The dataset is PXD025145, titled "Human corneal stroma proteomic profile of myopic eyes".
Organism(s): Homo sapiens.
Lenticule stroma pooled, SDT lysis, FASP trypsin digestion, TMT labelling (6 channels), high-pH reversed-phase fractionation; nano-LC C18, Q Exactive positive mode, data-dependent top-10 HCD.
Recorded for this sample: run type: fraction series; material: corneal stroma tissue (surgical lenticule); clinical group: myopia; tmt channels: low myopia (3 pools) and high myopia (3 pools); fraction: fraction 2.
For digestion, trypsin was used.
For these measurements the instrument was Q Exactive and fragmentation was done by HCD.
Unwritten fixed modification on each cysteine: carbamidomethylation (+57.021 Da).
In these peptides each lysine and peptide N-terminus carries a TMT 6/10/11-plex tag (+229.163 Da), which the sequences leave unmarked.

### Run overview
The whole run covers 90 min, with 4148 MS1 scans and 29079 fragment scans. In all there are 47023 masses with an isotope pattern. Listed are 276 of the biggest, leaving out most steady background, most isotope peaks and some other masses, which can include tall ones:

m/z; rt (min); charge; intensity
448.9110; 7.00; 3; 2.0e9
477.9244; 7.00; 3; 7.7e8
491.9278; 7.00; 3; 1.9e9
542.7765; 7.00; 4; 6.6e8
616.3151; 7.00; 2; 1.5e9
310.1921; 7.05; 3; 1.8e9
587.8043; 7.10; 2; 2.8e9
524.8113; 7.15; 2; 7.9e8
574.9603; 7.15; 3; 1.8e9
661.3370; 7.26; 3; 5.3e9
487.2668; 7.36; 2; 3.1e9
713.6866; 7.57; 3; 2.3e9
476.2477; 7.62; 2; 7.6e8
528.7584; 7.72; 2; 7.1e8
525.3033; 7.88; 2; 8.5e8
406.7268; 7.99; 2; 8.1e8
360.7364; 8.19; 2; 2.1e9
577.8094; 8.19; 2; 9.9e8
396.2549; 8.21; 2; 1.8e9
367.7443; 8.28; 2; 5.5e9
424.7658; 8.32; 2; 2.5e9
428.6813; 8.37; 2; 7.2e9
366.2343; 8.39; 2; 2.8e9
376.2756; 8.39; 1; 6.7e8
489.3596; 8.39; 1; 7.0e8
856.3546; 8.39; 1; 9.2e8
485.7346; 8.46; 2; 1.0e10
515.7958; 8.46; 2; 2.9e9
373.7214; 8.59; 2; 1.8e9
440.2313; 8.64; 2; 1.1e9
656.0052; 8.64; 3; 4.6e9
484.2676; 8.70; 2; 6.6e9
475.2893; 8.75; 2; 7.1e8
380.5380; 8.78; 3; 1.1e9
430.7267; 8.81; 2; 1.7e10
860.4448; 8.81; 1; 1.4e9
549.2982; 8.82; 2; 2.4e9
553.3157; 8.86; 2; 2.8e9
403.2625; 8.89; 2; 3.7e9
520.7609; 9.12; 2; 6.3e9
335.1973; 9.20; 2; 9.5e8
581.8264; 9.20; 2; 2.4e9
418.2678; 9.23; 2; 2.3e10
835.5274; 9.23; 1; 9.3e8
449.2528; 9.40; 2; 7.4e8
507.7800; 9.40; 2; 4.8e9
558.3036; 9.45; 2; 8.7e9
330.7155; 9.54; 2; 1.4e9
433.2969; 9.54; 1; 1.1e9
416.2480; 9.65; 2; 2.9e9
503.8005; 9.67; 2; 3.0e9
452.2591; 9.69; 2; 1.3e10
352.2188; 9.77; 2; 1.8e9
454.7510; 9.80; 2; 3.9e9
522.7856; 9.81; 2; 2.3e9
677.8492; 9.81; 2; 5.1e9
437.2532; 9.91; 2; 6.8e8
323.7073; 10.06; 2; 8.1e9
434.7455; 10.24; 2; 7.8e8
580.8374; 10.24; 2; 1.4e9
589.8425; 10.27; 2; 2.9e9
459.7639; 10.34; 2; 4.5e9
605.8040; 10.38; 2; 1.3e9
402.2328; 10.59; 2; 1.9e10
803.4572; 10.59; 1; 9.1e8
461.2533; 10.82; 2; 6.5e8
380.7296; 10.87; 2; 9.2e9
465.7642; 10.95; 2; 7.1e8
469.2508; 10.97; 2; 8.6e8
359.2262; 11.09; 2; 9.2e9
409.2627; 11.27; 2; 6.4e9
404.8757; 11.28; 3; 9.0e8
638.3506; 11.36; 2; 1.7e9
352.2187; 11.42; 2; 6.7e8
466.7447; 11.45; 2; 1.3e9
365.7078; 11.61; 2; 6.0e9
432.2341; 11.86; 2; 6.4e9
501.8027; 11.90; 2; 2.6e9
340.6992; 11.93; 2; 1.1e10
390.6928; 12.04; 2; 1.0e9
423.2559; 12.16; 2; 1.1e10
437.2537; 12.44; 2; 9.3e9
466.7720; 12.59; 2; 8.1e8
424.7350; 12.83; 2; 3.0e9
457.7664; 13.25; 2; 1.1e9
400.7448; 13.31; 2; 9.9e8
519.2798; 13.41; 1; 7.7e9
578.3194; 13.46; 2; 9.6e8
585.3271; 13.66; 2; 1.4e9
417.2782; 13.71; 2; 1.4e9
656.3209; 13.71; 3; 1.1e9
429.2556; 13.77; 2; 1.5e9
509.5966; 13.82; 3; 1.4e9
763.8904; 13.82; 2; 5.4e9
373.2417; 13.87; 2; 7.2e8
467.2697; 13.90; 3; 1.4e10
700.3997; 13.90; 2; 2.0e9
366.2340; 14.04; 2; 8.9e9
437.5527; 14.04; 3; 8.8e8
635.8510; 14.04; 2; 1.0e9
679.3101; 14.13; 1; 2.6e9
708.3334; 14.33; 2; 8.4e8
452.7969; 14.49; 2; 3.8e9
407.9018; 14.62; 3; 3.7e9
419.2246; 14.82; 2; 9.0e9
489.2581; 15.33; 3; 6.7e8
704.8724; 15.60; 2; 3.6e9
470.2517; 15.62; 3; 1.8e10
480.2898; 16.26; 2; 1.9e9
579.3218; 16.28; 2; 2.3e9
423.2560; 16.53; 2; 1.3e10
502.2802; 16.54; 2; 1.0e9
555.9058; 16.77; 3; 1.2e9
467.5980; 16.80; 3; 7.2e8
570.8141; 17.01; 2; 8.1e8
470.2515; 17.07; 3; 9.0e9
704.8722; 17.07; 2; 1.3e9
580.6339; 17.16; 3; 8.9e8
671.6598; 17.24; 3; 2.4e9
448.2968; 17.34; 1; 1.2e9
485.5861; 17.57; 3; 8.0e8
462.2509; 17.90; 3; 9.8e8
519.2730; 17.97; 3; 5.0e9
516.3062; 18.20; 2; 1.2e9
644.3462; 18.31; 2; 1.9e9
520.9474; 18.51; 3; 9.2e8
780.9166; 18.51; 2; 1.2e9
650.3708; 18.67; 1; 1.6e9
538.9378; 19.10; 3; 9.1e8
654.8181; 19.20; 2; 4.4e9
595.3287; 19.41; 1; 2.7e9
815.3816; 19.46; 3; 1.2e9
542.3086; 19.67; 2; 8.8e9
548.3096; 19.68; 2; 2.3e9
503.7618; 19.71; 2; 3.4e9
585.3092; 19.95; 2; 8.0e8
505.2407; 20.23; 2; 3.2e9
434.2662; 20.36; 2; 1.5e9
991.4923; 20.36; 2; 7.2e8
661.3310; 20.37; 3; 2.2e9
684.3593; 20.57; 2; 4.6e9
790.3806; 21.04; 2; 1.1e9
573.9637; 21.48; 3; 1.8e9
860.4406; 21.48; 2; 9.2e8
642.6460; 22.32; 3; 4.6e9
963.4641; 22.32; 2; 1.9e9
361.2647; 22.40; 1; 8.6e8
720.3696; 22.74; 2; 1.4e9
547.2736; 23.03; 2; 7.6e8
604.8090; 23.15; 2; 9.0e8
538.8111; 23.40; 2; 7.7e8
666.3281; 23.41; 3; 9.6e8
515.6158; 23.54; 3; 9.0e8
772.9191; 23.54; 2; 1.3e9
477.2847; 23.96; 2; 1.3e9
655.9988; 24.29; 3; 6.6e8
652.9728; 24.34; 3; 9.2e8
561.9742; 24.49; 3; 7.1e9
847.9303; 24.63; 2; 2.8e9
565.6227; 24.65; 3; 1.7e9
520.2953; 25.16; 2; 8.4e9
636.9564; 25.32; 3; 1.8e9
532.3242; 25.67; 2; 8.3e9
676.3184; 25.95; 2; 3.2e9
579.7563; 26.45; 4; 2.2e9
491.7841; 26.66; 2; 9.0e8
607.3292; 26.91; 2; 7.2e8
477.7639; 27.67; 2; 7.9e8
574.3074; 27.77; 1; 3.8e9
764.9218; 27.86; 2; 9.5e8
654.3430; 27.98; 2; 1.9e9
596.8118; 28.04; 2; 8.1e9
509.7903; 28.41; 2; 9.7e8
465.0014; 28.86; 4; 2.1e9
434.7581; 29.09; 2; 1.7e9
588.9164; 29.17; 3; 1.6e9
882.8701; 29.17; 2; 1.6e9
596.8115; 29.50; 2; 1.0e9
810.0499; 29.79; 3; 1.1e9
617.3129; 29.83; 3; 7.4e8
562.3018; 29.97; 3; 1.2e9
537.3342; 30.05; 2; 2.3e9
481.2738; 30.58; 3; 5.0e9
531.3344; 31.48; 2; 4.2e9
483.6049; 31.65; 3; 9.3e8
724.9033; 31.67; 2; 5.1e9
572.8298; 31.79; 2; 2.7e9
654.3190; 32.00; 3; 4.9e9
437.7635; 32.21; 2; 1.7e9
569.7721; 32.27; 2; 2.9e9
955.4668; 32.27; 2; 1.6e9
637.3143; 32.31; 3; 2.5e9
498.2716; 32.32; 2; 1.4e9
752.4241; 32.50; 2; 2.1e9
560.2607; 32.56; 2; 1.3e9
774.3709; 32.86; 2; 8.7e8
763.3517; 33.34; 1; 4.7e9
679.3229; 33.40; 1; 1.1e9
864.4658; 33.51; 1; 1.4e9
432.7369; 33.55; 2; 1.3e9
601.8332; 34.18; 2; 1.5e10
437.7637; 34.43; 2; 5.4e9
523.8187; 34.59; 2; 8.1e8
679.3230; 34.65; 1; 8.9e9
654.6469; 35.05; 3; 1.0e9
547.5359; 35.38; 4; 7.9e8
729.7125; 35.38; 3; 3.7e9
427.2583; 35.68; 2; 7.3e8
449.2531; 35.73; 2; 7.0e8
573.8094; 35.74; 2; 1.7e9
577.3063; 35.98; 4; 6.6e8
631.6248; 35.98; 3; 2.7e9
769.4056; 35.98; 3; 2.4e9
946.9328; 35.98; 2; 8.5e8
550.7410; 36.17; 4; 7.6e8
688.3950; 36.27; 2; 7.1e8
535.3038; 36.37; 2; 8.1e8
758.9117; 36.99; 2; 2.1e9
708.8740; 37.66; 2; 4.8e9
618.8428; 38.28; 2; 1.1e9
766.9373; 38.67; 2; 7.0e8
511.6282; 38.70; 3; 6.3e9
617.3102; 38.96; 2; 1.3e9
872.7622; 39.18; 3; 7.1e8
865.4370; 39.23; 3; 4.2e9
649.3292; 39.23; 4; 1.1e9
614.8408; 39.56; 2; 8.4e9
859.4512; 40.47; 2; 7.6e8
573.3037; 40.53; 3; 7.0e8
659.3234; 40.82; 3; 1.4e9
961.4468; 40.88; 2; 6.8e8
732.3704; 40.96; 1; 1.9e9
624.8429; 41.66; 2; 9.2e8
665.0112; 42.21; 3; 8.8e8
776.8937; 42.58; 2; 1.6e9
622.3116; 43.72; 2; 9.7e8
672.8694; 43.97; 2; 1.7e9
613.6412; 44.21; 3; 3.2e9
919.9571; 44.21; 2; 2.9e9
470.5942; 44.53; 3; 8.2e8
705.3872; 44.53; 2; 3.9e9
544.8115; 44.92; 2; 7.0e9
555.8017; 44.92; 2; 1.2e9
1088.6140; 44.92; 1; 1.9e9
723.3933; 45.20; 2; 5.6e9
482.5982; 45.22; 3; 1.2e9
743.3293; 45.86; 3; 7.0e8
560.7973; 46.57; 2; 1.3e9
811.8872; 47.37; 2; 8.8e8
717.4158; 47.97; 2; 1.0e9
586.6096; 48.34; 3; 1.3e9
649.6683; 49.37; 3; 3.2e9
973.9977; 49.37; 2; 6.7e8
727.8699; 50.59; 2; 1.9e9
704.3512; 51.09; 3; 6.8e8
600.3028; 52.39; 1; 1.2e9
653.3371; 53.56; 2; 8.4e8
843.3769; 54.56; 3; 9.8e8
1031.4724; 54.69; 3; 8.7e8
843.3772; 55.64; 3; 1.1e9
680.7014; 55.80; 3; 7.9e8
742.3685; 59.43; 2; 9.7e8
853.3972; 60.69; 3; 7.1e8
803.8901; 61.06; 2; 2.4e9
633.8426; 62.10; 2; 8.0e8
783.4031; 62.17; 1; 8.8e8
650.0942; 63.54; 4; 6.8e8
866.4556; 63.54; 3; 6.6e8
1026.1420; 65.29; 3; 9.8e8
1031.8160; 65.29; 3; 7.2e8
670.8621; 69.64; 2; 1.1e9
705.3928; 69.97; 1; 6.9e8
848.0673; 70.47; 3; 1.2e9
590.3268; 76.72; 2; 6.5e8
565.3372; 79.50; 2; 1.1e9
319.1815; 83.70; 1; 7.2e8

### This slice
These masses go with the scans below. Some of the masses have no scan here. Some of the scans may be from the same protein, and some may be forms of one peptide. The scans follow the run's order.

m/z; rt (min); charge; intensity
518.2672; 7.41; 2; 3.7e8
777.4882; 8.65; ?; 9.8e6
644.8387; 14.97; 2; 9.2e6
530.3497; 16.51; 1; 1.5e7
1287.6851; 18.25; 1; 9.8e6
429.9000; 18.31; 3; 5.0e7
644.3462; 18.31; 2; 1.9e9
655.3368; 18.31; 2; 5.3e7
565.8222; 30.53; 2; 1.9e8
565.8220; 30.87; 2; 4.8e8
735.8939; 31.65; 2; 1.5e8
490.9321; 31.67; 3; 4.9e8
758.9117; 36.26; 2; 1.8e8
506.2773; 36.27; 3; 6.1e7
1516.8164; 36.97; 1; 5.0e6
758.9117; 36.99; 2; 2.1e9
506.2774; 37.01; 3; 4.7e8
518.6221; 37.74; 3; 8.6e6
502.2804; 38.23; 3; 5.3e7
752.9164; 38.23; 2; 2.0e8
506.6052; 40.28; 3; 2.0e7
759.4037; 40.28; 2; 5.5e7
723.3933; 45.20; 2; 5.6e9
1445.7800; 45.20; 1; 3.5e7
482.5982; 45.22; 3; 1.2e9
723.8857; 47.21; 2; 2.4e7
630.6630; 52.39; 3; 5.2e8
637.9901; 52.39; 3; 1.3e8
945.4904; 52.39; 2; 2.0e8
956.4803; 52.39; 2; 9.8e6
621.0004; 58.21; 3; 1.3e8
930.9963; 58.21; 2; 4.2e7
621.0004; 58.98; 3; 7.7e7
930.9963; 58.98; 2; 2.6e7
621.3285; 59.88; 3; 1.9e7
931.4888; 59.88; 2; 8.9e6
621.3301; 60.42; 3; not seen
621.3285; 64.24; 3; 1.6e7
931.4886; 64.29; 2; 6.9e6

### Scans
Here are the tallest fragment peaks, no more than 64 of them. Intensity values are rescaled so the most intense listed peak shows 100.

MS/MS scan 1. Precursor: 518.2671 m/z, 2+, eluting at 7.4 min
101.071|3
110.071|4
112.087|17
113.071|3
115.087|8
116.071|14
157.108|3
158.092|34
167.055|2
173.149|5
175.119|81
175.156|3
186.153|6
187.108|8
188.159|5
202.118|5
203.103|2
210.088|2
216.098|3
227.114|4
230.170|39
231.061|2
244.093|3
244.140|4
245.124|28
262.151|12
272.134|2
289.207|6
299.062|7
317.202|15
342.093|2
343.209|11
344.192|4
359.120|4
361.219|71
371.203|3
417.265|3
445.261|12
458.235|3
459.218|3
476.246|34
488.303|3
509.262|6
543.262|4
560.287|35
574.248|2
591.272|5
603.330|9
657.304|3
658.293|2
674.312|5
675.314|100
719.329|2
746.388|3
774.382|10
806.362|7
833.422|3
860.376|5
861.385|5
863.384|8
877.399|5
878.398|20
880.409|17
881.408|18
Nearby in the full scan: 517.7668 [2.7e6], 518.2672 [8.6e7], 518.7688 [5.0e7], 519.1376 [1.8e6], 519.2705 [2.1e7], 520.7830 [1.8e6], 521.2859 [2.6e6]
First choice: SQDDVSR
Estimated probability: 0.99
Protein: Collagen alpha-3(VI) chain (COL6A3, P12111)
Interpreted peaks: b4+ = 675.314; y1+ = 175.119; y3+ = 361.219; tag ion = 230.170; b3+ = 560.287; y4+ = 476.246; y1-NH3+ = 158.092; y2-NH3+ = 245.124; Imm-R-NH3 = 112.087; b1+ = 317.202; y2+ = 262.151; b2+ = 445.261; y3-H2O+ = 343.209; b5+ = 774.382; VS internal = 187.108; a1+ = 289.207; prec-H2O++ = 509.262; y5+ = 591.272; QDD internal = 359.120; b3-NH3+ = 543.262; y2-H2O+ = 244.140; y3-NH3+ = 344.192; QD-CO internal = 216.098; a2+ = 417.265; a5+ = 746.388; b4-H2O+ = 657.304; y4-NH3+ = 459.218; y1-H2O+ = 157.108; y4-H2O+ = 458.235; Imm-Q = 101.071; QD internal = 244.093; b4-NH3+ = 658.293; DD internal = 231.061; y6+ = 719.329; y5-NH3+ = 574.248

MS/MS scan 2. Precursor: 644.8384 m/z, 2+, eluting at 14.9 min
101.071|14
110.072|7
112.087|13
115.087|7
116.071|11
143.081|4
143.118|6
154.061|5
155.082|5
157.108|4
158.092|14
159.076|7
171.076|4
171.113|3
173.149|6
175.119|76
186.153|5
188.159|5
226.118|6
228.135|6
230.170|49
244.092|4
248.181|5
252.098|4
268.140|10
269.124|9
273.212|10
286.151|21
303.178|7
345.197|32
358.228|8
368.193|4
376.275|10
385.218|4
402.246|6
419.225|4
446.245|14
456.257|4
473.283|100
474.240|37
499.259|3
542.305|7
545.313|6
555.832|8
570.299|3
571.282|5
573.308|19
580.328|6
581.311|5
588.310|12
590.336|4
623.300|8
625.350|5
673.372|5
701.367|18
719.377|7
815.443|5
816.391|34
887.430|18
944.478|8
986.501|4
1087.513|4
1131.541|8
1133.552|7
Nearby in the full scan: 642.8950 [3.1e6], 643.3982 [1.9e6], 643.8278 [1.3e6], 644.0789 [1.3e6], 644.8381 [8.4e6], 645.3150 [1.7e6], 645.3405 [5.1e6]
First choice: DEVQN[Deamidated]AVQR
Estimated probability: 0.99
Protein: Collagen alpha-3(VI) chain (COL6A3, P12111)
Interpreted peaks: y4+ = 473.283; y1+ = 175.119; tag ion = 230.170; b2+ = 474.240; b5+ = 816.391; b1+ = 345.197; y2-NH3+ = 286.151; b3+ = 573.308; b6+ = 887.430; b4+ = 701.367; a2+ = 446.245; y1-NH3+ = 158.092; Imm-Q = 101.071; Imm-R-NH3 = 112.087; y5+ = 588.310; y8+ = 944.478; y2+ = 303.178; a3+ = 545.313; AV-CO internal = 143.118; VQ internal = 228.135; y3+ = 402.246; y7+ = 815.443; y5-NH3+ = 571.282; a4+ = 673.372; y4-NH3+ = 456.257; QN[Deamidated] internal = 244.092; b7+ = 986.501; y1-H2O+ = 157.108; y3-NH3+ = 385.218; AV internal = 171.113

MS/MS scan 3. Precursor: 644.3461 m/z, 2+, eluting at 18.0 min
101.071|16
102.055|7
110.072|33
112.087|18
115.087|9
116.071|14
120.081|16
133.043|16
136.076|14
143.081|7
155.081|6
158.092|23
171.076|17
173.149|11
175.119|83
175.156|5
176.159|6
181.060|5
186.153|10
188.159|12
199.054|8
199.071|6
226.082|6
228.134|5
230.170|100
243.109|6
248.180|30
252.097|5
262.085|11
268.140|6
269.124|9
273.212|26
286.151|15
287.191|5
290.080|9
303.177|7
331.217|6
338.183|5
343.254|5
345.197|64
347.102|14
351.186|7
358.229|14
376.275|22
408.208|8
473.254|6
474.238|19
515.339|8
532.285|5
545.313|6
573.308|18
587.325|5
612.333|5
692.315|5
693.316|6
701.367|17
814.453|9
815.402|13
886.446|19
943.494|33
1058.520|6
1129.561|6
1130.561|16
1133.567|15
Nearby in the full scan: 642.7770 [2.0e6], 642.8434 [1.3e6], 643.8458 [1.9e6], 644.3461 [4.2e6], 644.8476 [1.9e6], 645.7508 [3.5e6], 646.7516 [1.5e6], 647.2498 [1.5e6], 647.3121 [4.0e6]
Compared with scan 2, this peptide measures about 0.98 Da lighter. Shared peaks include that scan's b1+, b2+, b3+, b4+, y1+ and y2+. Moved by the same mass: that scan's b5+ to 815.402, b6+ to 886.446, y5+ to 587.325, y7+ to 814.453, y8+ to 943.494.
First choice: DEVQNAVQR
Estimated probability: 0.99
Protein: Collagen alpha-3(VI) chain (COL6A3, P12111)
Interpreted peaks: tag ion = 230.170; y1+ = 175.119; b1+ = 345.197; y8+ = 943.494; y1-NH3+ = 158.092; b6+ = 886.446; b2+ = 474.238; b3+ = 573.308; Imm-R-NH3 = 112.087; b4+ = 701.367; Imm-Q = 101.071; y2-NH3+ = 286.151; b5+ = 815.402; y7+ = 814.453; y2+ = 303.177; Imm-E = 102.055; a3+ = 545.313; y5+ = 587.325

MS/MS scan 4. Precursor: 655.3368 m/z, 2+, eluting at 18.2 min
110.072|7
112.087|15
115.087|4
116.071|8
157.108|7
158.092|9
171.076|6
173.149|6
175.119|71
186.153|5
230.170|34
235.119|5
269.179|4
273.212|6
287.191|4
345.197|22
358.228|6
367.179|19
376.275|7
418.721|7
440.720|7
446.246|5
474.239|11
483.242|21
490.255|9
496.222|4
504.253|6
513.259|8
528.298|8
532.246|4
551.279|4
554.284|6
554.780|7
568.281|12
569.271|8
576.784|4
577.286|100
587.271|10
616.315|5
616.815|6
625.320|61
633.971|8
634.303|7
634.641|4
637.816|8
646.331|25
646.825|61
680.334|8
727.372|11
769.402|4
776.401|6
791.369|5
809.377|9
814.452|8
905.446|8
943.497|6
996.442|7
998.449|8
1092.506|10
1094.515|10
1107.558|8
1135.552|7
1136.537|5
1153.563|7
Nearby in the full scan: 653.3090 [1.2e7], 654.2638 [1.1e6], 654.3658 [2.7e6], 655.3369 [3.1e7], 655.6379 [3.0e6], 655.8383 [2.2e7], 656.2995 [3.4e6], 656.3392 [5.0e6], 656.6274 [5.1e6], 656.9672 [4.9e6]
First choice: not identified

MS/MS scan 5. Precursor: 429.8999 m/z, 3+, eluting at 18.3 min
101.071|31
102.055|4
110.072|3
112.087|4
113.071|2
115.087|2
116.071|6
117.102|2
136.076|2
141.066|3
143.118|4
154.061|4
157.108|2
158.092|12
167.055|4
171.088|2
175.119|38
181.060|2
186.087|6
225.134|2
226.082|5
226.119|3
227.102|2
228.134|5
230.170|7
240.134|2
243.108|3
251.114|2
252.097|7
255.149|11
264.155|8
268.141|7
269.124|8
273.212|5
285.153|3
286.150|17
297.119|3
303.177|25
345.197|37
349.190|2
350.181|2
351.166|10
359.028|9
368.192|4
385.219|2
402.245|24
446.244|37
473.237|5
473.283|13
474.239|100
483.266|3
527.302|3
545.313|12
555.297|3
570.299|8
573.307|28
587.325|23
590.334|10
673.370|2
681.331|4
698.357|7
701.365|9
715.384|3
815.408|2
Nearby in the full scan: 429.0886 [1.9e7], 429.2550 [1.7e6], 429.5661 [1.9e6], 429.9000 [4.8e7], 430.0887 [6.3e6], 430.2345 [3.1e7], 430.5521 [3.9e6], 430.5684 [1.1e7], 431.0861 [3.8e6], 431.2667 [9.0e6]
The same neutral mass as scan 3, in a different charge state and at about the same time. Recurring here: scan 3's b1+, b2+, b3+, b4+, b5+, y1+, y2+ and y5+.
First choice: DEVQNAVQR
Estimated probability: 0.99
Protein: Collagen alpha-3(VI) chain (COL6A3, P12111)
Interpreted peaks: b2+ = 474.239; y1+ = 175.119; b1+ = 345.197; a2+ = 446.244; Imm-Q = 101.071; b3+ = 573.307; y2+ = 303.177; y3+ = 402.245; y5+ = 587.325; y2-NH3+ = 286.150; y4+ = 473.283; y1-NH3+ = 158.092; a3+ = 545.313; b4+ = 701.365; y5-NH3+ = 570.299; y6-NH3+ = 698.357; tag ion = 230.170; NA internal = 186.087; VQ internal = 228.134; Imm-E = 102.055; Imm-R-NH3 = 112.087; NAV internal = 285.153; b3-H2O+ = 555.297; QN internal = 243.108; y6+ = 715.384; b5+ = 815.408; y3-NH3+ = 385.219; y1-H2O+ = 157.108; a4+ = 673.370

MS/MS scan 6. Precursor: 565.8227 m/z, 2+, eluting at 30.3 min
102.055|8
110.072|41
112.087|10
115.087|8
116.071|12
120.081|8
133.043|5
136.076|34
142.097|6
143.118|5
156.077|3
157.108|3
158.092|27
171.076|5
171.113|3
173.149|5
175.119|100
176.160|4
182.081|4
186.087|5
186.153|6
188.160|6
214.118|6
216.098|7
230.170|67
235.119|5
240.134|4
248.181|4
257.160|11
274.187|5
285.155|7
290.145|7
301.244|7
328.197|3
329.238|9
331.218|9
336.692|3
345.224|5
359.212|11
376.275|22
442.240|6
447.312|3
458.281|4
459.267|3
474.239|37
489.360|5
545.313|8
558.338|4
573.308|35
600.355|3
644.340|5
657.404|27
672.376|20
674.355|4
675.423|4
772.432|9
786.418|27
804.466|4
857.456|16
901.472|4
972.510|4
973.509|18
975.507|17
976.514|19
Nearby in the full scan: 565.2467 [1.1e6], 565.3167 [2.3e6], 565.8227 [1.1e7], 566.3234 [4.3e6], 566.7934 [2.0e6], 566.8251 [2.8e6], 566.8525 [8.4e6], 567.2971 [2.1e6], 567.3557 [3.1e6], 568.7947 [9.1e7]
First choice: Q[Deamidated]DVVNAVR
Estimated probability: 0.99
Protein: Collagen alpha-3(VI) chain (COL6A3, P12111)
Interpreted peaks: y1+ = 175.119; tag ion = 230.170; b2+ = 474.239; b3+ = 573.308; y1-NH3+ = 158.092; y6+ = 657.404; b5+ = 786.418; b4+ = 672.376; b6+ = 857.456; b1+ = 359.212; y2-NH3+ = 257.160; Imm-R-NH3 = 112.087; y7+ = 772.432; a1+ = 331.218; a3+ = 545.313; VNA internal = 285.155; y4-NH3+ = 442.240; VN internal = 214.118; y3+ = 345.224; y2+ = 274.187; NA internal = 186.087; AV-CO internal = 143.118; y5+ = 558.338; y4+ = 459.267; y3-NH3+ = 328.197; AV internal = 171.113; y1-H2O+ = 157.108

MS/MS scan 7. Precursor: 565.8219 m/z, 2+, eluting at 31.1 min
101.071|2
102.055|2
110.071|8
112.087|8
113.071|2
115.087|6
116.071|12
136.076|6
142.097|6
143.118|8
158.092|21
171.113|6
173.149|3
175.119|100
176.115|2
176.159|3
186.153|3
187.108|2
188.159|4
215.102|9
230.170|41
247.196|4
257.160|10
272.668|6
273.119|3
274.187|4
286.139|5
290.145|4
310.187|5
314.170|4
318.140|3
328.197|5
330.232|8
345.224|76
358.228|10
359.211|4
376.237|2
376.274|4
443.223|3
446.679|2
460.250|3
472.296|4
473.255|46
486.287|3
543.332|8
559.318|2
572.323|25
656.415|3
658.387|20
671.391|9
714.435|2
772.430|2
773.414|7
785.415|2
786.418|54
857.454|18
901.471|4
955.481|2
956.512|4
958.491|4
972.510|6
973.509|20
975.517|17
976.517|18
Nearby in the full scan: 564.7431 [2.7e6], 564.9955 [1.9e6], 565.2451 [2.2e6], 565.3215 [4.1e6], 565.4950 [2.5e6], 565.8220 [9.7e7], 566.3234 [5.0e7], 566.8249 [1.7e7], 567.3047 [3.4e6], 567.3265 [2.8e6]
Same precursor as scan 6. A modification may sit on another residue here, which would move the fragments between the two sites. Recurring here: that scan's b5+, b6+, y1+, y2+ and y3+.
First choice: QDVVN[Deamidated]AVR
Estimated probability: 0.99
Protein: Collagen alpha-3(VI) chain (COL6A3, P12111)
Interpreted peaks: y1+ = 175.119; y3+ = 345.224; b5+ = 786.418; b2+ = 473.255; tag ion = 230.170; b3+ = 572.323; y1-NH3+ = 158.092; y6+ = 658.387; b6+ = 857.454; y2-NH3+ = 257.160; b1+ = 358.228; b4+ = 671.391; DV internal = 215.102; Imm-R-NH3 = 112.087; a1+ = 330.232; AV-CO internal = 143.118; y7+ = 773.414; AV internal = 171.113; VN[Deamidated]A internal = 286.139; y3-NH3+ = 328.197; DVV internal = 314.170; y2+ = 274.187; y4-NH3+ = 443.223; y4+ = 460.250; DV-CO internal = 187.108; Imm-Q = 101.071; y5+ = 559.318

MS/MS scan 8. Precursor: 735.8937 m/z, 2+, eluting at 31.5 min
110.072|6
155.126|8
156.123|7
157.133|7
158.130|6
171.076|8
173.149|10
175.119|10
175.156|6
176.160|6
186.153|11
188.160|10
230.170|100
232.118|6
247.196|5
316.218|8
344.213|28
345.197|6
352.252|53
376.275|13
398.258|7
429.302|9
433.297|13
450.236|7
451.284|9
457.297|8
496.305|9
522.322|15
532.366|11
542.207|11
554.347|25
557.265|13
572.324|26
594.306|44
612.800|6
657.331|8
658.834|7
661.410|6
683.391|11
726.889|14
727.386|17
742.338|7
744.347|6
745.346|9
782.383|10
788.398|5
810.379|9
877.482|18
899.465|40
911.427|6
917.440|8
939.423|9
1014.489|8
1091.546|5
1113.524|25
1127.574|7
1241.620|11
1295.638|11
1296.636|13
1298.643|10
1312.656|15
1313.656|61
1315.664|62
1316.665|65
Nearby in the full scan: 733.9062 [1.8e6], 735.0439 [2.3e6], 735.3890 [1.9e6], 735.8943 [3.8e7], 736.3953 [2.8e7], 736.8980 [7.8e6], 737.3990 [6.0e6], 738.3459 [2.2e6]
First choice: NIDSEEVGK with a sodium ion in place of a proton (+21.982 Da) (unlocalised)
Estimated probability: 0.90
Protein: Collagen alpha-3(VI) chain (COL6A3, P12111)
Interpreted peaks: tag ion = 230.170; y6+ = 899.465; b1+ = 344.213; b3+ = 572.324; prec-NH3++ = 727.386; prec-H2O++ = 726.889; y1+ = 376.275; y2+ = 433.297; y3+ = 532.366; y4+ = 683.391; b6+ = 939.423; a2+ = 429.302; y7+ = 1014.489; b2+ = 457.297; a1+ = 316.218; y8+ = 1127.574; y6++ = 450.236; a6+ = 911.427; b5+ = 788.398

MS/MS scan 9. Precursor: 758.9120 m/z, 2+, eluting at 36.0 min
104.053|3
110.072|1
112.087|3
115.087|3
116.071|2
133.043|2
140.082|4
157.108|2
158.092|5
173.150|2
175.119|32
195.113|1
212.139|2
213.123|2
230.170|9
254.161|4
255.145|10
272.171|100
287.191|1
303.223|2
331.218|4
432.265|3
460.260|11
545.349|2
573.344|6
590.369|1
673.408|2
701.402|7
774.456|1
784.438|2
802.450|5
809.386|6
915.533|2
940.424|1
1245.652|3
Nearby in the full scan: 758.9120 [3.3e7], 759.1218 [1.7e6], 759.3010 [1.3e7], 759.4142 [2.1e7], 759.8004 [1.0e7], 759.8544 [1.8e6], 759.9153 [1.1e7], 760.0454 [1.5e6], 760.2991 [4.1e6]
First choice: TELQTITNDPR
Estimated probability: 0.99
Protein: Collagen alpha-3(VI) chain (COL6A3, P12111)
Interpreted peaks: y2+ = 272.171; y1+ = 175.119; b2+ = 460.260; y2-NH3+ = 255.145; tag ion = 230.170; b4+ = 701.402; b3+ = 573.344; b5+ = 802.450; y1-NH3+ = 158.092; y2-H2O+ = 254.161; b1+ = 331.218; Imm-R-NH3 = 112.087; a2+ = 432.265; b9+ = 1245.652; b5-H2O+ = 784.438; a3+ = 545.349; a1+ = 303.223; a4+ = 673.408; b6+ = 915.533; y1-H2O+ = 157.108; a5+ = 774.456

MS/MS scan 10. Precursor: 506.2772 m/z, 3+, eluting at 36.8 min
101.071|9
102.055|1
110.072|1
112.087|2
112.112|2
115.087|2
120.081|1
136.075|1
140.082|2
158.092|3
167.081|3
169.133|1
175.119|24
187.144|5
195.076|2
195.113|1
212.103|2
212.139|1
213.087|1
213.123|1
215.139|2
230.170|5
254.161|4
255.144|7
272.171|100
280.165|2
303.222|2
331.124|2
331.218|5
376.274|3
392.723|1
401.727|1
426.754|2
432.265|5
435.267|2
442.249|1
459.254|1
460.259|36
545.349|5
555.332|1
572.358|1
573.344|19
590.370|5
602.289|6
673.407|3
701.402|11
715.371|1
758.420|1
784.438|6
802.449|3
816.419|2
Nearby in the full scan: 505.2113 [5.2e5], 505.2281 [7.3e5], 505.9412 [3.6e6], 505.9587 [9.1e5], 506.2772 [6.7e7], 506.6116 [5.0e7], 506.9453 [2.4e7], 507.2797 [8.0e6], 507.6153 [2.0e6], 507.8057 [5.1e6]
Same neutral mass as scan 9, in a different charge state. Recurring here: that scan's b1+, b2+, b3+, b4+, b5+, y1+ and y2+.
First choice: TELQTITNDPR
Estimated probability: 0.99
Protein: Collagen alpha-3(VI) chain (COL6A3, P12111)
Interpreted peaks: y2+ = 272.171; b2+ = 460.259; y1+ = 175.119; b3+ = 573.344; b4+ = 701.402; Imm-Q = 101.071; y2-NH3+ = 255.144; b5-H2O+ = 784.438; y5+ = 602.289; TI-CO internal = 187.144; a3+ = 545.349; tag ion = 230.170; b1+ = 331.218; a2+ = 432.265; y2-H2O+ = 254.161; b5+ = 802.449; y1-NH3+ = 158.092; a4+ = 673.407; TND internal = 331.124; Imm-R-NH3 = 112.087; y7+ = 816.419; a1+ = 303.222; TI internal = 215.139; b2-H2O+ = 442.249; b3-H2O+ = 555.332; y6+ = 715.371; Imm-E = 102.055; DP internal = 213.087

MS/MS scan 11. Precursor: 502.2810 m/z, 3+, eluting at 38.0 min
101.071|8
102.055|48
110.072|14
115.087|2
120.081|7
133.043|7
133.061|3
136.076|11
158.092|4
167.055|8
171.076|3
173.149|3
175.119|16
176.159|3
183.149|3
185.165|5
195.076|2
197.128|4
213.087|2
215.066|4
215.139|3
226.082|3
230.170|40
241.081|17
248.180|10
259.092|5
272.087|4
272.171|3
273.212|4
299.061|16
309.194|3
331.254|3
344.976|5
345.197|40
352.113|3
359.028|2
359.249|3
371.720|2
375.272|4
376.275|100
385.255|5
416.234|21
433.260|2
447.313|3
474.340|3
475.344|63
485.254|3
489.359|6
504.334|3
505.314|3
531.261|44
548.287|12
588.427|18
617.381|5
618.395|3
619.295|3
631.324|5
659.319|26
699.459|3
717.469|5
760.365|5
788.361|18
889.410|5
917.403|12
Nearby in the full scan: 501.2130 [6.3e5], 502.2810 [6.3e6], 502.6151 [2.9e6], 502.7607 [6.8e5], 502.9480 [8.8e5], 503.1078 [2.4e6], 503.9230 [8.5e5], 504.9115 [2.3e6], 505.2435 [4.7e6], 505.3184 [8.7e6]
First choice: N[Deamidated]ADQEELVK
Estimated probability: 0.99
Protein: Collagen alpha-3(VI) chain (COL6A3, P12111)
Interpreted peaks: y1+ = 376.275; y2+ = 475.344; Imm-E = 102.055; b3+ = 531.261; b1+ = 345.197; tag ion = 230.170; b4+ = 659.319; b2+ = 416.234; y3+ = 588.427; b5+ = 788.361; EE-H2O internal = 241.081; b6+ = 917.403; Imm-Q = 101.071; a5+ = 760.365; a4+ = 631.324; y4+ = 717.469; a6+ = 889.410; EE internal = 259.092; y1-NH3+ = 359.249; y4-H2O+ = 699.459

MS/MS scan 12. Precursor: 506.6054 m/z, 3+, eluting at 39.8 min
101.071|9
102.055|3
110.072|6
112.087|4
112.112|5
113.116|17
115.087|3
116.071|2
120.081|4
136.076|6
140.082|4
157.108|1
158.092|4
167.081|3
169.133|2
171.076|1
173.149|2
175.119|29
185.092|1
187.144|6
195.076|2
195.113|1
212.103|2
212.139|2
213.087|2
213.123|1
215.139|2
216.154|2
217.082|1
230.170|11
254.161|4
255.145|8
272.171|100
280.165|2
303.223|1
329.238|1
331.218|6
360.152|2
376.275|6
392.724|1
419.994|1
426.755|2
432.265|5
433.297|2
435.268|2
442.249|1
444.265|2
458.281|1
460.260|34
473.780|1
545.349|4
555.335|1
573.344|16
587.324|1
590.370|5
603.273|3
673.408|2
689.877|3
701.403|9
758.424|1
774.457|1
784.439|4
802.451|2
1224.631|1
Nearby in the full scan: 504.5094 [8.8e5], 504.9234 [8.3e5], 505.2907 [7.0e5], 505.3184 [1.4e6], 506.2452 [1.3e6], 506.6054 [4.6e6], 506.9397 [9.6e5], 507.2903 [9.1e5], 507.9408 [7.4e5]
Compared with scan 10, this peptide measures about 0.98 Da heavier. Recurring here: that scan's b1+, b2+, b3+, b4+, b5+, y1+ and y2+. Moved by the same mass: scan 10's y5+ to 603.273.
First choice: TELQTITN[Deamidated]DPR
Estimated probability: 0.95
Protein: Collagen alpha-3(VI) chain (COL6A3, P12111)
Interpreted peaks: y2+ = 272.171; b2+ = 460.260; y1+ = 175.119; b3+ = 573.344; tag ion = 230.170; b4+ = 701.403; Imm-Q = 101.071; y2-NH3+ = 255.145; TI-CO internal = 187.144; b1+ = 331.218; a2+ = 432.265; b5-H2O+ = 784.439; y1-NH3+ = 158.092; a3+ = 545.349; y2-H2O+ = 254.161; Imm-R-NH3 = 112.087; y5+ = 603.273; Imm-E = 102.055; b5+ = 802.451; a4+ = 673.408; DP internal = 213.087; TI internal = 215.139; TN[Deamidated] internal = 217.082; y1-H2O+ = 157.108; DP-CO internal = 185.092; a1+ = 303.223; b2-H2O+ = 442.249; b3-H2O+ = 555.335; a5+ = 774.457

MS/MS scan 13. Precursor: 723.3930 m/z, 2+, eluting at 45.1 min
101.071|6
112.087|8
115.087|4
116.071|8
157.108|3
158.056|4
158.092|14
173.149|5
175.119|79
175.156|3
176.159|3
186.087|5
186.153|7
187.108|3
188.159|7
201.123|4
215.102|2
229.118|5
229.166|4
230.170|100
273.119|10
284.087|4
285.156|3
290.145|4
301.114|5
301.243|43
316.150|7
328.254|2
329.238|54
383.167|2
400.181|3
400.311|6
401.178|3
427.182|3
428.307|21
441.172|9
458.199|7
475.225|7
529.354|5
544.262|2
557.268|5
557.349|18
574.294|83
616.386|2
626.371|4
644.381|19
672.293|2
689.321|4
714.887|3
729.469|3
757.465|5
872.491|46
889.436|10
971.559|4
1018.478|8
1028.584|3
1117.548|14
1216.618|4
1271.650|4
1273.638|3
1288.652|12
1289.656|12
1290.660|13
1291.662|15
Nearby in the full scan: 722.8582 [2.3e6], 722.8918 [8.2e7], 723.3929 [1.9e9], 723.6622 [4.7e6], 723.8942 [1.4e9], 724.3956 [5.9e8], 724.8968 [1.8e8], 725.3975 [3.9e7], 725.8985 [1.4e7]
First choice: VVESLDVGQDR
Estimated probability: 0.99
Protein: Collagen alpha-3(VI) chain (COL6A3, P12111)
Interpreted peaks: tag ion = 230.170; y5+ = 574.294; y1+ = 175.119; b1+ = 329.238; b6+ = 872.491; a1+ = 301.243; b2+ = 428.307; b4+ = 644.381; b3+ = 557.349; y10+ = 1117.548; y1-NH3+ = 158.092; y2-NH3+ = 273.119; y8+ = 889.436; Imm-R-NH3 = 112.087; y9+ = 1018.478; y4-NH3+ = 458.199; VES internal = 316.150; y4+ = 475.225; Imm-Q = 101.071; a2+ = 400.311; y5-NH3+ = 557.268; VE internal = 229.118; b5+ = 757.465; a3+ = 529.354; GQ internal = 186.087; GQD internal = 301.114; y6+ = 689.321; b7+ = 971.559; y2+ = 290.145; b4-H2O+ = 626.371; SL internal = 201.123; a5+ = 729.469; b8+ = 1028.584; DVGQ internal = 400.181; VGQ internal = 285.156; prec-NH3++ = 714.887; y3-NH3+ = 401.178; y1-H2O+ = 157.108; DV-CO internal = 187.108; DV internal = 215.102; y6-NH3+ = 672.293; a4+ = 616.386

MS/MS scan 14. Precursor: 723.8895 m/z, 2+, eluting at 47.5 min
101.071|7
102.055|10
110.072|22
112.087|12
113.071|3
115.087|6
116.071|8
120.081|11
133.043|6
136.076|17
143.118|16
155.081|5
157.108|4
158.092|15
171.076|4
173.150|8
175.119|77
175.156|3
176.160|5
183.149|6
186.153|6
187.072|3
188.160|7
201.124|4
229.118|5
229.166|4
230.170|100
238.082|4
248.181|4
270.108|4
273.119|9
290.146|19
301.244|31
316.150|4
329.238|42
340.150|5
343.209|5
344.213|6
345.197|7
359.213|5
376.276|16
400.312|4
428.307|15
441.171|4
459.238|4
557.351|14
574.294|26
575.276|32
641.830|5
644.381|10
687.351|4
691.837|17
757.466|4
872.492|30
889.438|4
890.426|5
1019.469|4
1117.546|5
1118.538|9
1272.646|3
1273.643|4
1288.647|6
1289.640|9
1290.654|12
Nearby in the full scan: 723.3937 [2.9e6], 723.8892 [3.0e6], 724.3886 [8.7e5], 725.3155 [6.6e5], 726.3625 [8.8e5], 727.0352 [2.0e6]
Compared with scan 13, the neutral mass is about 0.99 Da heavier. Recurring here: that scan's b1+, b2+, b3+, b4+, b5+, b6+, y1+ and y2+. Moved by the same mass: that scan's y5+ to 575.276, y8+ to 890.426, y9+ to 1019.469, y10+ to 1118.538.
First choice: VVESLDVGQ[Deamidated]DR
Estimated probability: 0.85
Protein: Collagen alpha-3(VI) chain (COL6A3, P12111)
Interpreted peaks: tag ion = 230.170; y1+ = 175.119; b1+ = 329.238; y5+ = 575.276; a1+ = 301.244; b6+ = 872.492; y2+ = 290.146; b2+ = 428.307; y1-NH3+ = 158.092; b3+ = 557.351; Imm-R-NH3 = 112.087; Imm-E = 102.055; b4+ = 644.381; y10+ = 1118.538; y2-NH3+ = 273.119; VE internal = 229.118; y8+ = 890.426; VES internal = 316.150; SL internal = 201.124; y1-H2O+ = 157.108; b10+ 13C = 1273.643; b5+ = 757.466; a2+ = 400.312; y9+ = 1019.469; GQ[Deamidated] internal = 187.072; b10+ = 1272.646

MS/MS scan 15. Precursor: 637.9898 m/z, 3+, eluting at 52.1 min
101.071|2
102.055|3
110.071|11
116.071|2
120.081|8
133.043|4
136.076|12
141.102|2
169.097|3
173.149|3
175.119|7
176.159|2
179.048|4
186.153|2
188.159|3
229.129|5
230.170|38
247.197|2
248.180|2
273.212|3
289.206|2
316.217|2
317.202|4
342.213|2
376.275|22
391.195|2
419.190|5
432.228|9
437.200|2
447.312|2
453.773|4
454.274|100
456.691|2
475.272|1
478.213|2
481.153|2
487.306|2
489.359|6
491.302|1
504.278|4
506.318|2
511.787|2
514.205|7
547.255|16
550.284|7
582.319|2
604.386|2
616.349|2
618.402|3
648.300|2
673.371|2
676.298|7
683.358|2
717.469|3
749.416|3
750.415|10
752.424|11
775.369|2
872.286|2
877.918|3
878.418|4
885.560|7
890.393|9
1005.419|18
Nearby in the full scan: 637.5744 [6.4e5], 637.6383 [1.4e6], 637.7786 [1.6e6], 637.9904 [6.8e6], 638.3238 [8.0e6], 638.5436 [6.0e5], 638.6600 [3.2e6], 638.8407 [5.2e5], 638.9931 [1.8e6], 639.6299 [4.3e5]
First choice: unassigned

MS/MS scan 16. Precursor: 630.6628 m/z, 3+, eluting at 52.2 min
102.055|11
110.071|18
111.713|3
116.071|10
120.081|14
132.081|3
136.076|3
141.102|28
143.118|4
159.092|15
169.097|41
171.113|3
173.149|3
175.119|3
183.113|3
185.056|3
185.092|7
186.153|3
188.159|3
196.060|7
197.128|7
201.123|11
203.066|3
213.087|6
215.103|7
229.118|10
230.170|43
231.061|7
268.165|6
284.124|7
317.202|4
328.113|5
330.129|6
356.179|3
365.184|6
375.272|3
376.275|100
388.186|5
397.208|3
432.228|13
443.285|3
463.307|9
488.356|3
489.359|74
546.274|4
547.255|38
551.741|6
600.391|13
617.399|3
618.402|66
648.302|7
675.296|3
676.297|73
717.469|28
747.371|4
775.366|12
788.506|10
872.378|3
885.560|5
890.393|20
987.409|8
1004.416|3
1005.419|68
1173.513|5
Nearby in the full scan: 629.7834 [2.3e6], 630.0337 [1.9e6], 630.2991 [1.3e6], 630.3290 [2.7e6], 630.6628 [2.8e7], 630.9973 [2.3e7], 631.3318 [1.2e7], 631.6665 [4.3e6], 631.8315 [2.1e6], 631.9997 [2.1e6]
First choice: SDDEVDDPAVELK
Estimated probability: 0.99
Protein: Collagen alpha-3(VI) chain (COL6A3, P12111)
Interpreted peaks: y1+ = 376.275; y2+ = 489.359; b4+ = 676.297; b7+ = 1005.419; y3+ = 618.402; tag ion = 230.170; PA internal = 169.097; b3+ = 547.255; y4+ = 717.469; PA-CO internal = 141.102; b6+ = 890.393; y3-H2O+ = 600.391; b2+ = 432.228; b5+ = 775.366; EV-CO internal = 201.123; Imm-E = 102.055; y5+ = 788.506; EV internal = 229.118; b7-H2O+ = 987.409; VD internal = 215.103; DPA internal = 284.124; DP-CO internal = 185.092; DD internal = 231.061; a4+ = 648.302; PAV internal = 268.165; VDD internal = 330.129; DP internal = 213.087; y6+ = 885.560; b9+ = 1173.513; DDP internal = 328.113; AV-CO internal = 143.118; b1+ = 317.202; a5+ = 747.371; PAVE internal = 397.208; b6-H2O+ = 872.378; AV internal = 171.113; y6++ = 443.285; DD-CO internal = 203.066

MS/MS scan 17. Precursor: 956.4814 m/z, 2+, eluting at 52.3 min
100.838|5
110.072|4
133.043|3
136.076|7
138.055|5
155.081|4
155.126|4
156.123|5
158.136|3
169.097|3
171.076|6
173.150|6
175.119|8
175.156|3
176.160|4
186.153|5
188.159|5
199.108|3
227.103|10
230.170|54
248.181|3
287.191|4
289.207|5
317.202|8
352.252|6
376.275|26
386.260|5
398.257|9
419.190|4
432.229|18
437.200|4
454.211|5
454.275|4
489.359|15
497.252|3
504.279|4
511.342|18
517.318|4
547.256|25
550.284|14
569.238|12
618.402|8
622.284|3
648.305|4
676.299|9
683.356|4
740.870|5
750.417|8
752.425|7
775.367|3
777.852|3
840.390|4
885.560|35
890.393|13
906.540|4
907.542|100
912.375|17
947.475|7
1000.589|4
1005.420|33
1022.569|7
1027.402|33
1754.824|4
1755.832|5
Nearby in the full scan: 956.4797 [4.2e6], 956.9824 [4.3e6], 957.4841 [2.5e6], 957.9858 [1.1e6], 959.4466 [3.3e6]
Relative to scan 16, the neutral mass is about 21.98 Da heavier. Shared peaks include that scan's b2+, b3+, b4+, b5+, y1+, y2+, y3+ and y6+. Shifted by that mass: that scan's b6+ to 912.375, b7+ to 1027.402.
First choice: SDDEVDDPAVELK, carrying a sodium ion in place of a proton (+21.982 Da) at an undetermined site
Estimated probability: 0.90
Protein: Collagen alpha-3(VI) chain (COL6A3, P12111)
Interpreted peaks: tag ion = 230.170; y6+ = 885.560; b7+ = 1027.402; y1+ = 376.275; b3+ = 547.256; b2+ = 432.229; b6+ = 912.375; y2+ = 489.359; b4+ = 676.299; y3+ = 618.402; b1+ = 317.202; prec-H2O++ = 947.475; y11++ = 740.870; a1+ = 289.207; y10++ = 683.356; y7+ = 1000.589; a4+ = 648.305; b5+ = 775.367

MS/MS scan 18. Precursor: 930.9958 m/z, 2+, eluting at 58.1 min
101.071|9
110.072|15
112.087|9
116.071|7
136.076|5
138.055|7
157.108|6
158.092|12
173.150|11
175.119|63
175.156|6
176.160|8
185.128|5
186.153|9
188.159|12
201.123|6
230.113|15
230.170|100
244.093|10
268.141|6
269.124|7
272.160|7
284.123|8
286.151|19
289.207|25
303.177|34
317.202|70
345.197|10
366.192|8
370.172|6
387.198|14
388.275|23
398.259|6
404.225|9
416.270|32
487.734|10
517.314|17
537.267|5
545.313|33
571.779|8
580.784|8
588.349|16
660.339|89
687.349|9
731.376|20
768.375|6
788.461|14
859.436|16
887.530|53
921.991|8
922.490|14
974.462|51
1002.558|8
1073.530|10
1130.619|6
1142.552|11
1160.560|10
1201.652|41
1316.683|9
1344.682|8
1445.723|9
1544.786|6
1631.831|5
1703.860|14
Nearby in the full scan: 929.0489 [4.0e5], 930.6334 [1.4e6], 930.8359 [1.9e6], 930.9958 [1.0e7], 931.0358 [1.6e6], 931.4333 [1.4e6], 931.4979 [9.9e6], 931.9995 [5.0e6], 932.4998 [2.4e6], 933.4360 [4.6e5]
First choice: SVEDAQDVSLALTQR
Estimated probability: 0.99
Protein: Collagen alpha-3(VI) chain (COL6A3, P12111)
Interpreted peaks: tag ion = 230.170; b4+ = 660.339; b1+ = 317.202; y1+ = 175.119; y8+ = 887.530; b7+ = 974.462; y11+ = 1201.652; y2+ = 303.177; b3+ = 545.313; b2+ = 416.270; a1+ = 289.207; a2+ = 388.275; b5+ = 731.376; y2-NH3+ = 286.151; y4+ = 517.314; y5+ = 588.349; b6+ = 859.436; TQ internal = 230.113; y7+ = 788.461; y3-NH3+ = 387.198; prec-NH3++ = 922.490; y1-NH3+ = 158.092; b9-H2O+ = 1142.552; b9+ = 1160.560; QD internal = 244.093; b8+ = 1073.530; y12+ = 1316.683; y3+ = 404.225; Imm-Q = 101.071; y13+ = 1445.723; Imm-R-NH3 = 112.087; y9+ = 1002.558; prec-H2O++ = 921.991; b11+ = 1344.682; SLA internal = 272.160; y1-H2O+ = 157.108; SL internal = 201.123; b2-H2O+ = 398.259; y14+ = 1544.786; y10+ = 1130.619; LA internal = 185.128

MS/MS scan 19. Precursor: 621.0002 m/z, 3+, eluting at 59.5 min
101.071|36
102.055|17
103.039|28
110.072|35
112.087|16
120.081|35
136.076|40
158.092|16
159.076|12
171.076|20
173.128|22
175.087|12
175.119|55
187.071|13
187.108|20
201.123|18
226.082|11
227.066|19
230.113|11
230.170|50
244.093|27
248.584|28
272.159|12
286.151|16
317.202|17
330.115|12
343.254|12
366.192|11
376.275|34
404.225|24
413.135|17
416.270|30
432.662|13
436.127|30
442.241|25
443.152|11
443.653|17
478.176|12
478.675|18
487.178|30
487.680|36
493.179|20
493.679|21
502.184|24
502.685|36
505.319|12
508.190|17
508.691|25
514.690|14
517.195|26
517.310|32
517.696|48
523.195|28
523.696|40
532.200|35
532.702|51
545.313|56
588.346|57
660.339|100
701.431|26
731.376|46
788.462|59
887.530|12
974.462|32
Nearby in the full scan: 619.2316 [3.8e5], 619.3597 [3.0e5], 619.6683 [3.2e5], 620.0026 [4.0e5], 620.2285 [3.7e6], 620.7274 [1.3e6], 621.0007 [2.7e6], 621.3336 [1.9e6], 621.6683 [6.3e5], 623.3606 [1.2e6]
Same neutral mass as scan 18, at another charge. Shared peaks include that scan's b5+, b7+, y1+, y3+, y4+, y5+, y7+ and y8+.
First choice: SVEDAQDVSLALTQR
Estimated probability: 0.99
Protein: Collagen alpha-3(VI) chain (COL6A3, P12111)
Interpreted peaks: b4+ = 660.339; y7+ = 788.462; y5+ = 588.346; b3+ = 545.313; y1+ = 175.119; tag ion = 230.170; b5+ = 731.376; Imm-Q = 101.071; y4+ = 517.310; b7+ = 974.462; b2+ = 416.270; y6+ = 701.431; y3+ = 404.225; Imm-E = 102.055; b1+ = 317.202; Imm-R-NH3 = 112.087; y2-NH3+ = 286.151; y1-NH3+ = 158.092; SLA internal = 272.159; y8+ = 887.530

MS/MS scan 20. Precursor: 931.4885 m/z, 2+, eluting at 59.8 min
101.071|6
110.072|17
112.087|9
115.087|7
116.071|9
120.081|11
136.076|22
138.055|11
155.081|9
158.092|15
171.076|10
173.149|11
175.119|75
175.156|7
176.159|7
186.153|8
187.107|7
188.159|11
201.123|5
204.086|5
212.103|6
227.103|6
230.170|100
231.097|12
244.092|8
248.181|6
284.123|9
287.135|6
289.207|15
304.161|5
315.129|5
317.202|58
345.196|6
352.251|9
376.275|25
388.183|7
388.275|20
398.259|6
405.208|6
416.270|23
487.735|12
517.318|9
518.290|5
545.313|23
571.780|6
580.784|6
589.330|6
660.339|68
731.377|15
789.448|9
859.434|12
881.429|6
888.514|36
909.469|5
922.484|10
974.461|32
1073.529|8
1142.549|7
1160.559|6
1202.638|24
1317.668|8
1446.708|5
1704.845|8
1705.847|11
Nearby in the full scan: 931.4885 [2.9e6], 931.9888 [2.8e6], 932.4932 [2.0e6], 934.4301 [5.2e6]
Relative to scan 19, the neutral mass is about 0.98 Da heavier. The peaks in common include that scan's b1+, b2+, b3+, b4+, b5+, b7+ and y1+. Shifted by that mass: scan 19's y3+ to 405.208, y4+ to 518.290, y5+ to 589.330, y7+ to 789.448, y8+ to 888.514.
First choice: SVEDAQDVSLALTQ[Deamidated]R
Estimated probability: 0.99
Protein: Collagen alpha-3(VI) chain (COL6A3, P12111)
Interpreted peaks: tag ion = 230.170; y1+ = 175.119; b4+ = 660.339; b1+ = 317.202; y8+ = 888.514; b7+ = 974.461; y11+ = 1202.638; b2+ = 416.270; b3+ = 545.313; a2+ = 388.275; y1-NH3+ = 158.092; a1+ = 289.207; b5+ = 731.377; TQ[Deamidated] internal = 231.097; b6+ = 859.434; prec-H2O++ = 922.484; Imm-R-NH3 = 112.087; y7+ = 789.448; a3+ = 517.318; y12+ = 1317.668; QD internal = 244.092; b8+ = 1073.529; b9-H2O+ = 1142.549; VS internal = 187.107; y3-NH3+ = 388.183; y5+ = 589.330; Imm-Q = 101.071; b2-H2O+ = 398.259; b9+ = 1160.559; y3+ = 405.208; y2-NH3+ = 287.135; DAQ internal = 315.129; y2+ = 304.161; y13+ = 1446.708; y4+ = 518.290; SL internal = 201.123

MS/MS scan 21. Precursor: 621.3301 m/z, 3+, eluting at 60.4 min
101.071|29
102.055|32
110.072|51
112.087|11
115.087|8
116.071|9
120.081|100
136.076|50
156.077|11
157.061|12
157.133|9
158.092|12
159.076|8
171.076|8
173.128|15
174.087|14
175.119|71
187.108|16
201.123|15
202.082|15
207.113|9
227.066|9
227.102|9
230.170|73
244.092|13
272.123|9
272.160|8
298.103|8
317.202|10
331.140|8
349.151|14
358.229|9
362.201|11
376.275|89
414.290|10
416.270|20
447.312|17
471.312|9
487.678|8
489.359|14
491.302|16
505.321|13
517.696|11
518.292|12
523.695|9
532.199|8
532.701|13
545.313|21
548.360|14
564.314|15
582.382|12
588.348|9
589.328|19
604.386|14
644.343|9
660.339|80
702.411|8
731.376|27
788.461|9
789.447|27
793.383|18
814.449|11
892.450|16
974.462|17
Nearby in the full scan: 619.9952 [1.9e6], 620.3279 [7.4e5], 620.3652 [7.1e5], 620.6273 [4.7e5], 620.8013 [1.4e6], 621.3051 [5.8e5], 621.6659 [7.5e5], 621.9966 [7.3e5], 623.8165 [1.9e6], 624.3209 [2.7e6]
The same neutral mass as scan 20, in a different charge state. Shared peaks include that scan's b3+, b4+, b5+, b7+, y1+, y4+, y5+ and y7+.
First choice: SVEDAQDVSLALTQ[Deamidated]R
Estimated probability: 0.98
Protein: Collagen alpha-3(VI) chain (COL6A3, P12111)
Interpreted peaks: b4+ = 660.339; tag ion = 230.170; y1+ = 175.119; Imm-E = 102.055; Imm-Q = 101.071; b5+ = 731.376; y7+ = 789.447; b3+ = 545.313; b2+ = 416.270; y5+ = 589.328; b7+ = 974.462; y1-NH3+ = 158.092; y4+ = 518.292; Imm-R-NH3 = 112.087; b1+ = 317.202; y6+ = 702.411; SLA internal = 272.160

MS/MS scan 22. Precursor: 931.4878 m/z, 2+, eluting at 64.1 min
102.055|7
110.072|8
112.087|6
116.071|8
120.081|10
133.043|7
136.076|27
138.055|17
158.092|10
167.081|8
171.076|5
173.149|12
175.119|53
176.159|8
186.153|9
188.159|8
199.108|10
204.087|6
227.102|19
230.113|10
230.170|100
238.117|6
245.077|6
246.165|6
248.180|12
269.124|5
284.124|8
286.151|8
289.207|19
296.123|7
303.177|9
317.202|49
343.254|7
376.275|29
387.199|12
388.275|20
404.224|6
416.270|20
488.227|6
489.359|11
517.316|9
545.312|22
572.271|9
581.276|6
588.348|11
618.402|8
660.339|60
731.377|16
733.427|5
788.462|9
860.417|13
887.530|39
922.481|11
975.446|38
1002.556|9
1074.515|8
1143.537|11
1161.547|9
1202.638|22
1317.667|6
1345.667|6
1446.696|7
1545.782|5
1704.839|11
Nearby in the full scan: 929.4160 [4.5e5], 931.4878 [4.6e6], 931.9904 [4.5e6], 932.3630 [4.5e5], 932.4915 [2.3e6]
The same precursor as scan 20, but 4 min later. A modification may sit on another residue here, which would move the fragments between the two sites. Recurring here: that scan's b2+, b3+, b4+, b5+, y1+, y11+, y12+ and y13+.
First choice: SVEDAQ[Deamidated]DVSLALTQR
Estimated probability: 0.99
Protein: Collagen alpha-3(VI) chain (COL6A3, P12111)
Interpreted peaks: tag ion = 230.170; b4+ = 660.339; y1+ = 175.119; b1+ = 317.202; y8+ = 887.530; b7+ = 975.446; b3+ = 545.312; y11+ = 1202.638; b2+ = 416.270; a2+ = 388.275; a1+ = 289.207; b5+ = 731.377; b6+ = 860.417; y3-NH3+ = 387.199; y5+ = 588.348; prec-H2O++ = 922.481; b9-H2O+ = 1143.537; TQ internal = 230.113; y1-NH3+ = 158.092; y9+ = 1002.556; b9+ = 1161.547; y7+ = 788.462; y2+ = 303.177; y2-NH3+ = 286.151; b8+ = 1074.515; Imm-E = 102.055; y13+ = 1446.696; ED internal = 245.077; y12+ = 1317.667; Imm-R-NH3 = 112.087; b11+ = 1345.667; y3+ = 404.224; y14+ = 1545.782

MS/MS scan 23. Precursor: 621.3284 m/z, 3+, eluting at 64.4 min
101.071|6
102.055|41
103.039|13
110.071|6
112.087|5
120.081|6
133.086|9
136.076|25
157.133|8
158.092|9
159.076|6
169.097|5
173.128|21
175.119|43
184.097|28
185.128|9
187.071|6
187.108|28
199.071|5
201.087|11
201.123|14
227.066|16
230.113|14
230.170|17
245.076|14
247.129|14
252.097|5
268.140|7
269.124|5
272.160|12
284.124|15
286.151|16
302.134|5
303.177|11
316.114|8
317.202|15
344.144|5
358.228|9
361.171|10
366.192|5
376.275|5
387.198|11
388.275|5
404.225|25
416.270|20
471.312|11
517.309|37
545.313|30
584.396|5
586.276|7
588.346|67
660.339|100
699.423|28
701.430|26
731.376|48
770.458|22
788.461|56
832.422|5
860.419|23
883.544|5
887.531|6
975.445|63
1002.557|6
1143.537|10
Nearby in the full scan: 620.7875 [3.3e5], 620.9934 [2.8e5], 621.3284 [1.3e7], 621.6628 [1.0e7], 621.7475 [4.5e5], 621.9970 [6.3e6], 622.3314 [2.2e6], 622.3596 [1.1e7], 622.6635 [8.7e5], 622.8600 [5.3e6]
Same neutral mass as scan 20, at another charge, but 5 min later. A modification may sit on another residue here, which would move the fragments between the two sites. Shared peaks include scan 20's b1+, b2+, b3+, b4+, b5+ and y1+.
First choice: SVEDAQ[Deamidated]DVSLALTQR
Estimated probability: 0.99
Protein: Collagen alpha-3(VI) chain (COL6A3, P12111)
Interpreted peaks: b4+ = 660.339; y5+ = 588.346; b7+ = 975.445; y7+ = 788.461; b5+ = 731.376; y1+ = 175.119; Imm-E = 102.055; y4+ = 517.309; b3+ = 545.313; VS internal = 187.108; y6+ = 701.430; y3+ = 404.225; b6+ = 860.419; y7-H2O+ = 770.458; SL-CO internal = 173.128; b2+ = 416.270; tag ion = 230.170; ED-H2O internal = 227.066; y2-NH3+ = 286.151; DVS-H2O internal = 284.124; b1+ = 317.202; ED internal = 245.076; TQ internal = 230.113; SL internal = 201.123; SLA internal = 272.160; y3-NH3+ = 387.198; y2+ = 303.177; AQ[Deamidated] internal = 201.087; b9-H2O+ = 1143.537; y1-NH3+ = 158.092; LA internal = 185.128; EDA internal = 316.114; LA-CO internal = 157.133; DA internal = 187.071; DA-CO internal = 159.076; y8+ = 887.531; Imm-Q = 101.071; y9+ = 1002.557; DVS internal = 302.134; a2+ = 388.275; VED internal = 344.144; VS-H2O internal = 169.097; a6+ = 832.422; Imm-R-NH3 = 112.087

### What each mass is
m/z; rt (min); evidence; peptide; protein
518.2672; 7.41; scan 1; SQDDVSR; COL6A3
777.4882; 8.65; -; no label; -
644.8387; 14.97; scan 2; DEVQN[Deamidated]AVQR; COL6A3
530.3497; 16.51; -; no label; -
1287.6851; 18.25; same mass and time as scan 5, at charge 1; DEVQNAVQR; COL6A3
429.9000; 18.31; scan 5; DEVQNAVQR; COL6A3
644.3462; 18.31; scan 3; DEVQNAVQR; COL6A3
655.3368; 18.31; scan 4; no label; -
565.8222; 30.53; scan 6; Q[Deamidated]DVVNAVR; COL6A3
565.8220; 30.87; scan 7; QDVVN[Deamidated]AVR; COL6A3
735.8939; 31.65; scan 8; NIDSEEVGK with a sodium ion in place of a proton (+21.982 Da) (unlocalised); COL6A3
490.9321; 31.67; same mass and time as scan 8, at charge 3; NIDSEEVGK with a sodium ion in place of a proton (+21.982 Da) (unlocalised); COL6A3
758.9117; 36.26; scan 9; TELQTITNDPR; COL6A3
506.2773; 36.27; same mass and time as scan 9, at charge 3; TELQTITNDPR; COL6A3
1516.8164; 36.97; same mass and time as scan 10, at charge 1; TELQTITNDPR; COL6A3
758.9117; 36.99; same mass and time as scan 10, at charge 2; TELQTITNDPR; COL6A3
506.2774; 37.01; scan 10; TELQTITNDPR; COL6A3
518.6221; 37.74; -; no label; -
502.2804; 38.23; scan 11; N[Deamidated]ADQEELVK; COL6A3
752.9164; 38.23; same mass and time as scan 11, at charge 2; N[Deamidated]ADQEELVK; COL6A3
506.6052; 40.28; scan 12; TELQTITN[Deamidated]DPR; COL6A3
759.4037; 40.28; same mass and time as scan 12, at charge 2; TELQTITN[Deamidated]DPR; COL6A3
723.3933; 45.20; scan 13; VVESLDVGQDR; COL6A3
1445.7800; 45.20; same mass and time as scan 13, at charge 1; VVESLDVGQDR; COL6A3
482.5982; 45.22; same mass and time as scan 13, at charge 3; VVESLDVGQDR; COL6A3
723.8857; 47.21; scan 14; VVESLDVGQ[Deamidated]DR; COL6A3
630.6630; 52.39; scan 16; SDDEVDDPAVELK; COL6A3
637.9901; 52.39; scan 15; no label; -
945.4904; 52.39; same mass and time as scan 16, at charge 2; SDDEVDDPAVELK; COL6A3
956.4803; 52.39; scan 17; SDDEVDDPAVELK + a sodium ion in place of a proton (+21.982 Da) (site open); COL6A3
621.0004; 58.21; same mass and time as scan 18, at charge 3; SVEDAQDVSLALTQR; COL6A3
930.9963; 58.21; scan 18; SVEDAQDVSLALTQR; COL6A3
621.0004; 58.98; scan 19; SVEDAQDVSLALTQR; COL6A3
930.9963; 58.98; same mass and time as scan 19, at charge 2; SVEDAQDVSLALTQR; COL6A3
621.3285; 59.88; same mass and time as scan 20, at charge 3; SVEDAQDVSLALTQ[Deamidated]R; COL6A3
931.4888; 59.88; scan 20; SVEDAQDVSLALTQ[Deamidated]R; COL6A3
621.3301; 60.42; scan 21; SVEDAQDVSLALTQ[Deamidated]R; COL6A3
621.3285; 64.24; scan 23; SVEDAQ[Deamidated]DVSLALTQR; COL6A3
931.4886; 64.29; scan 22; SVEDAQ[Deamidated]DVSLALTQR; COL6A3

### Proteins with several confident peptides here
- Scans 1, 2, 3, 5, 6, 7, 8, 9, 10, 11, 12, 13, 14, 16, 17, 18, 19, 20, 21, 22 and 23: 9 peptides of Collagen alpha-3(VI) chain (COL6A3, P12111). These scans cover residues 1054-1064, 1089-1096, 1293-1301, 1348-1360, 1372-1380, 1552-1558, 1581-1591, 1755-1769 and 1780-1788 of its 3177 residues.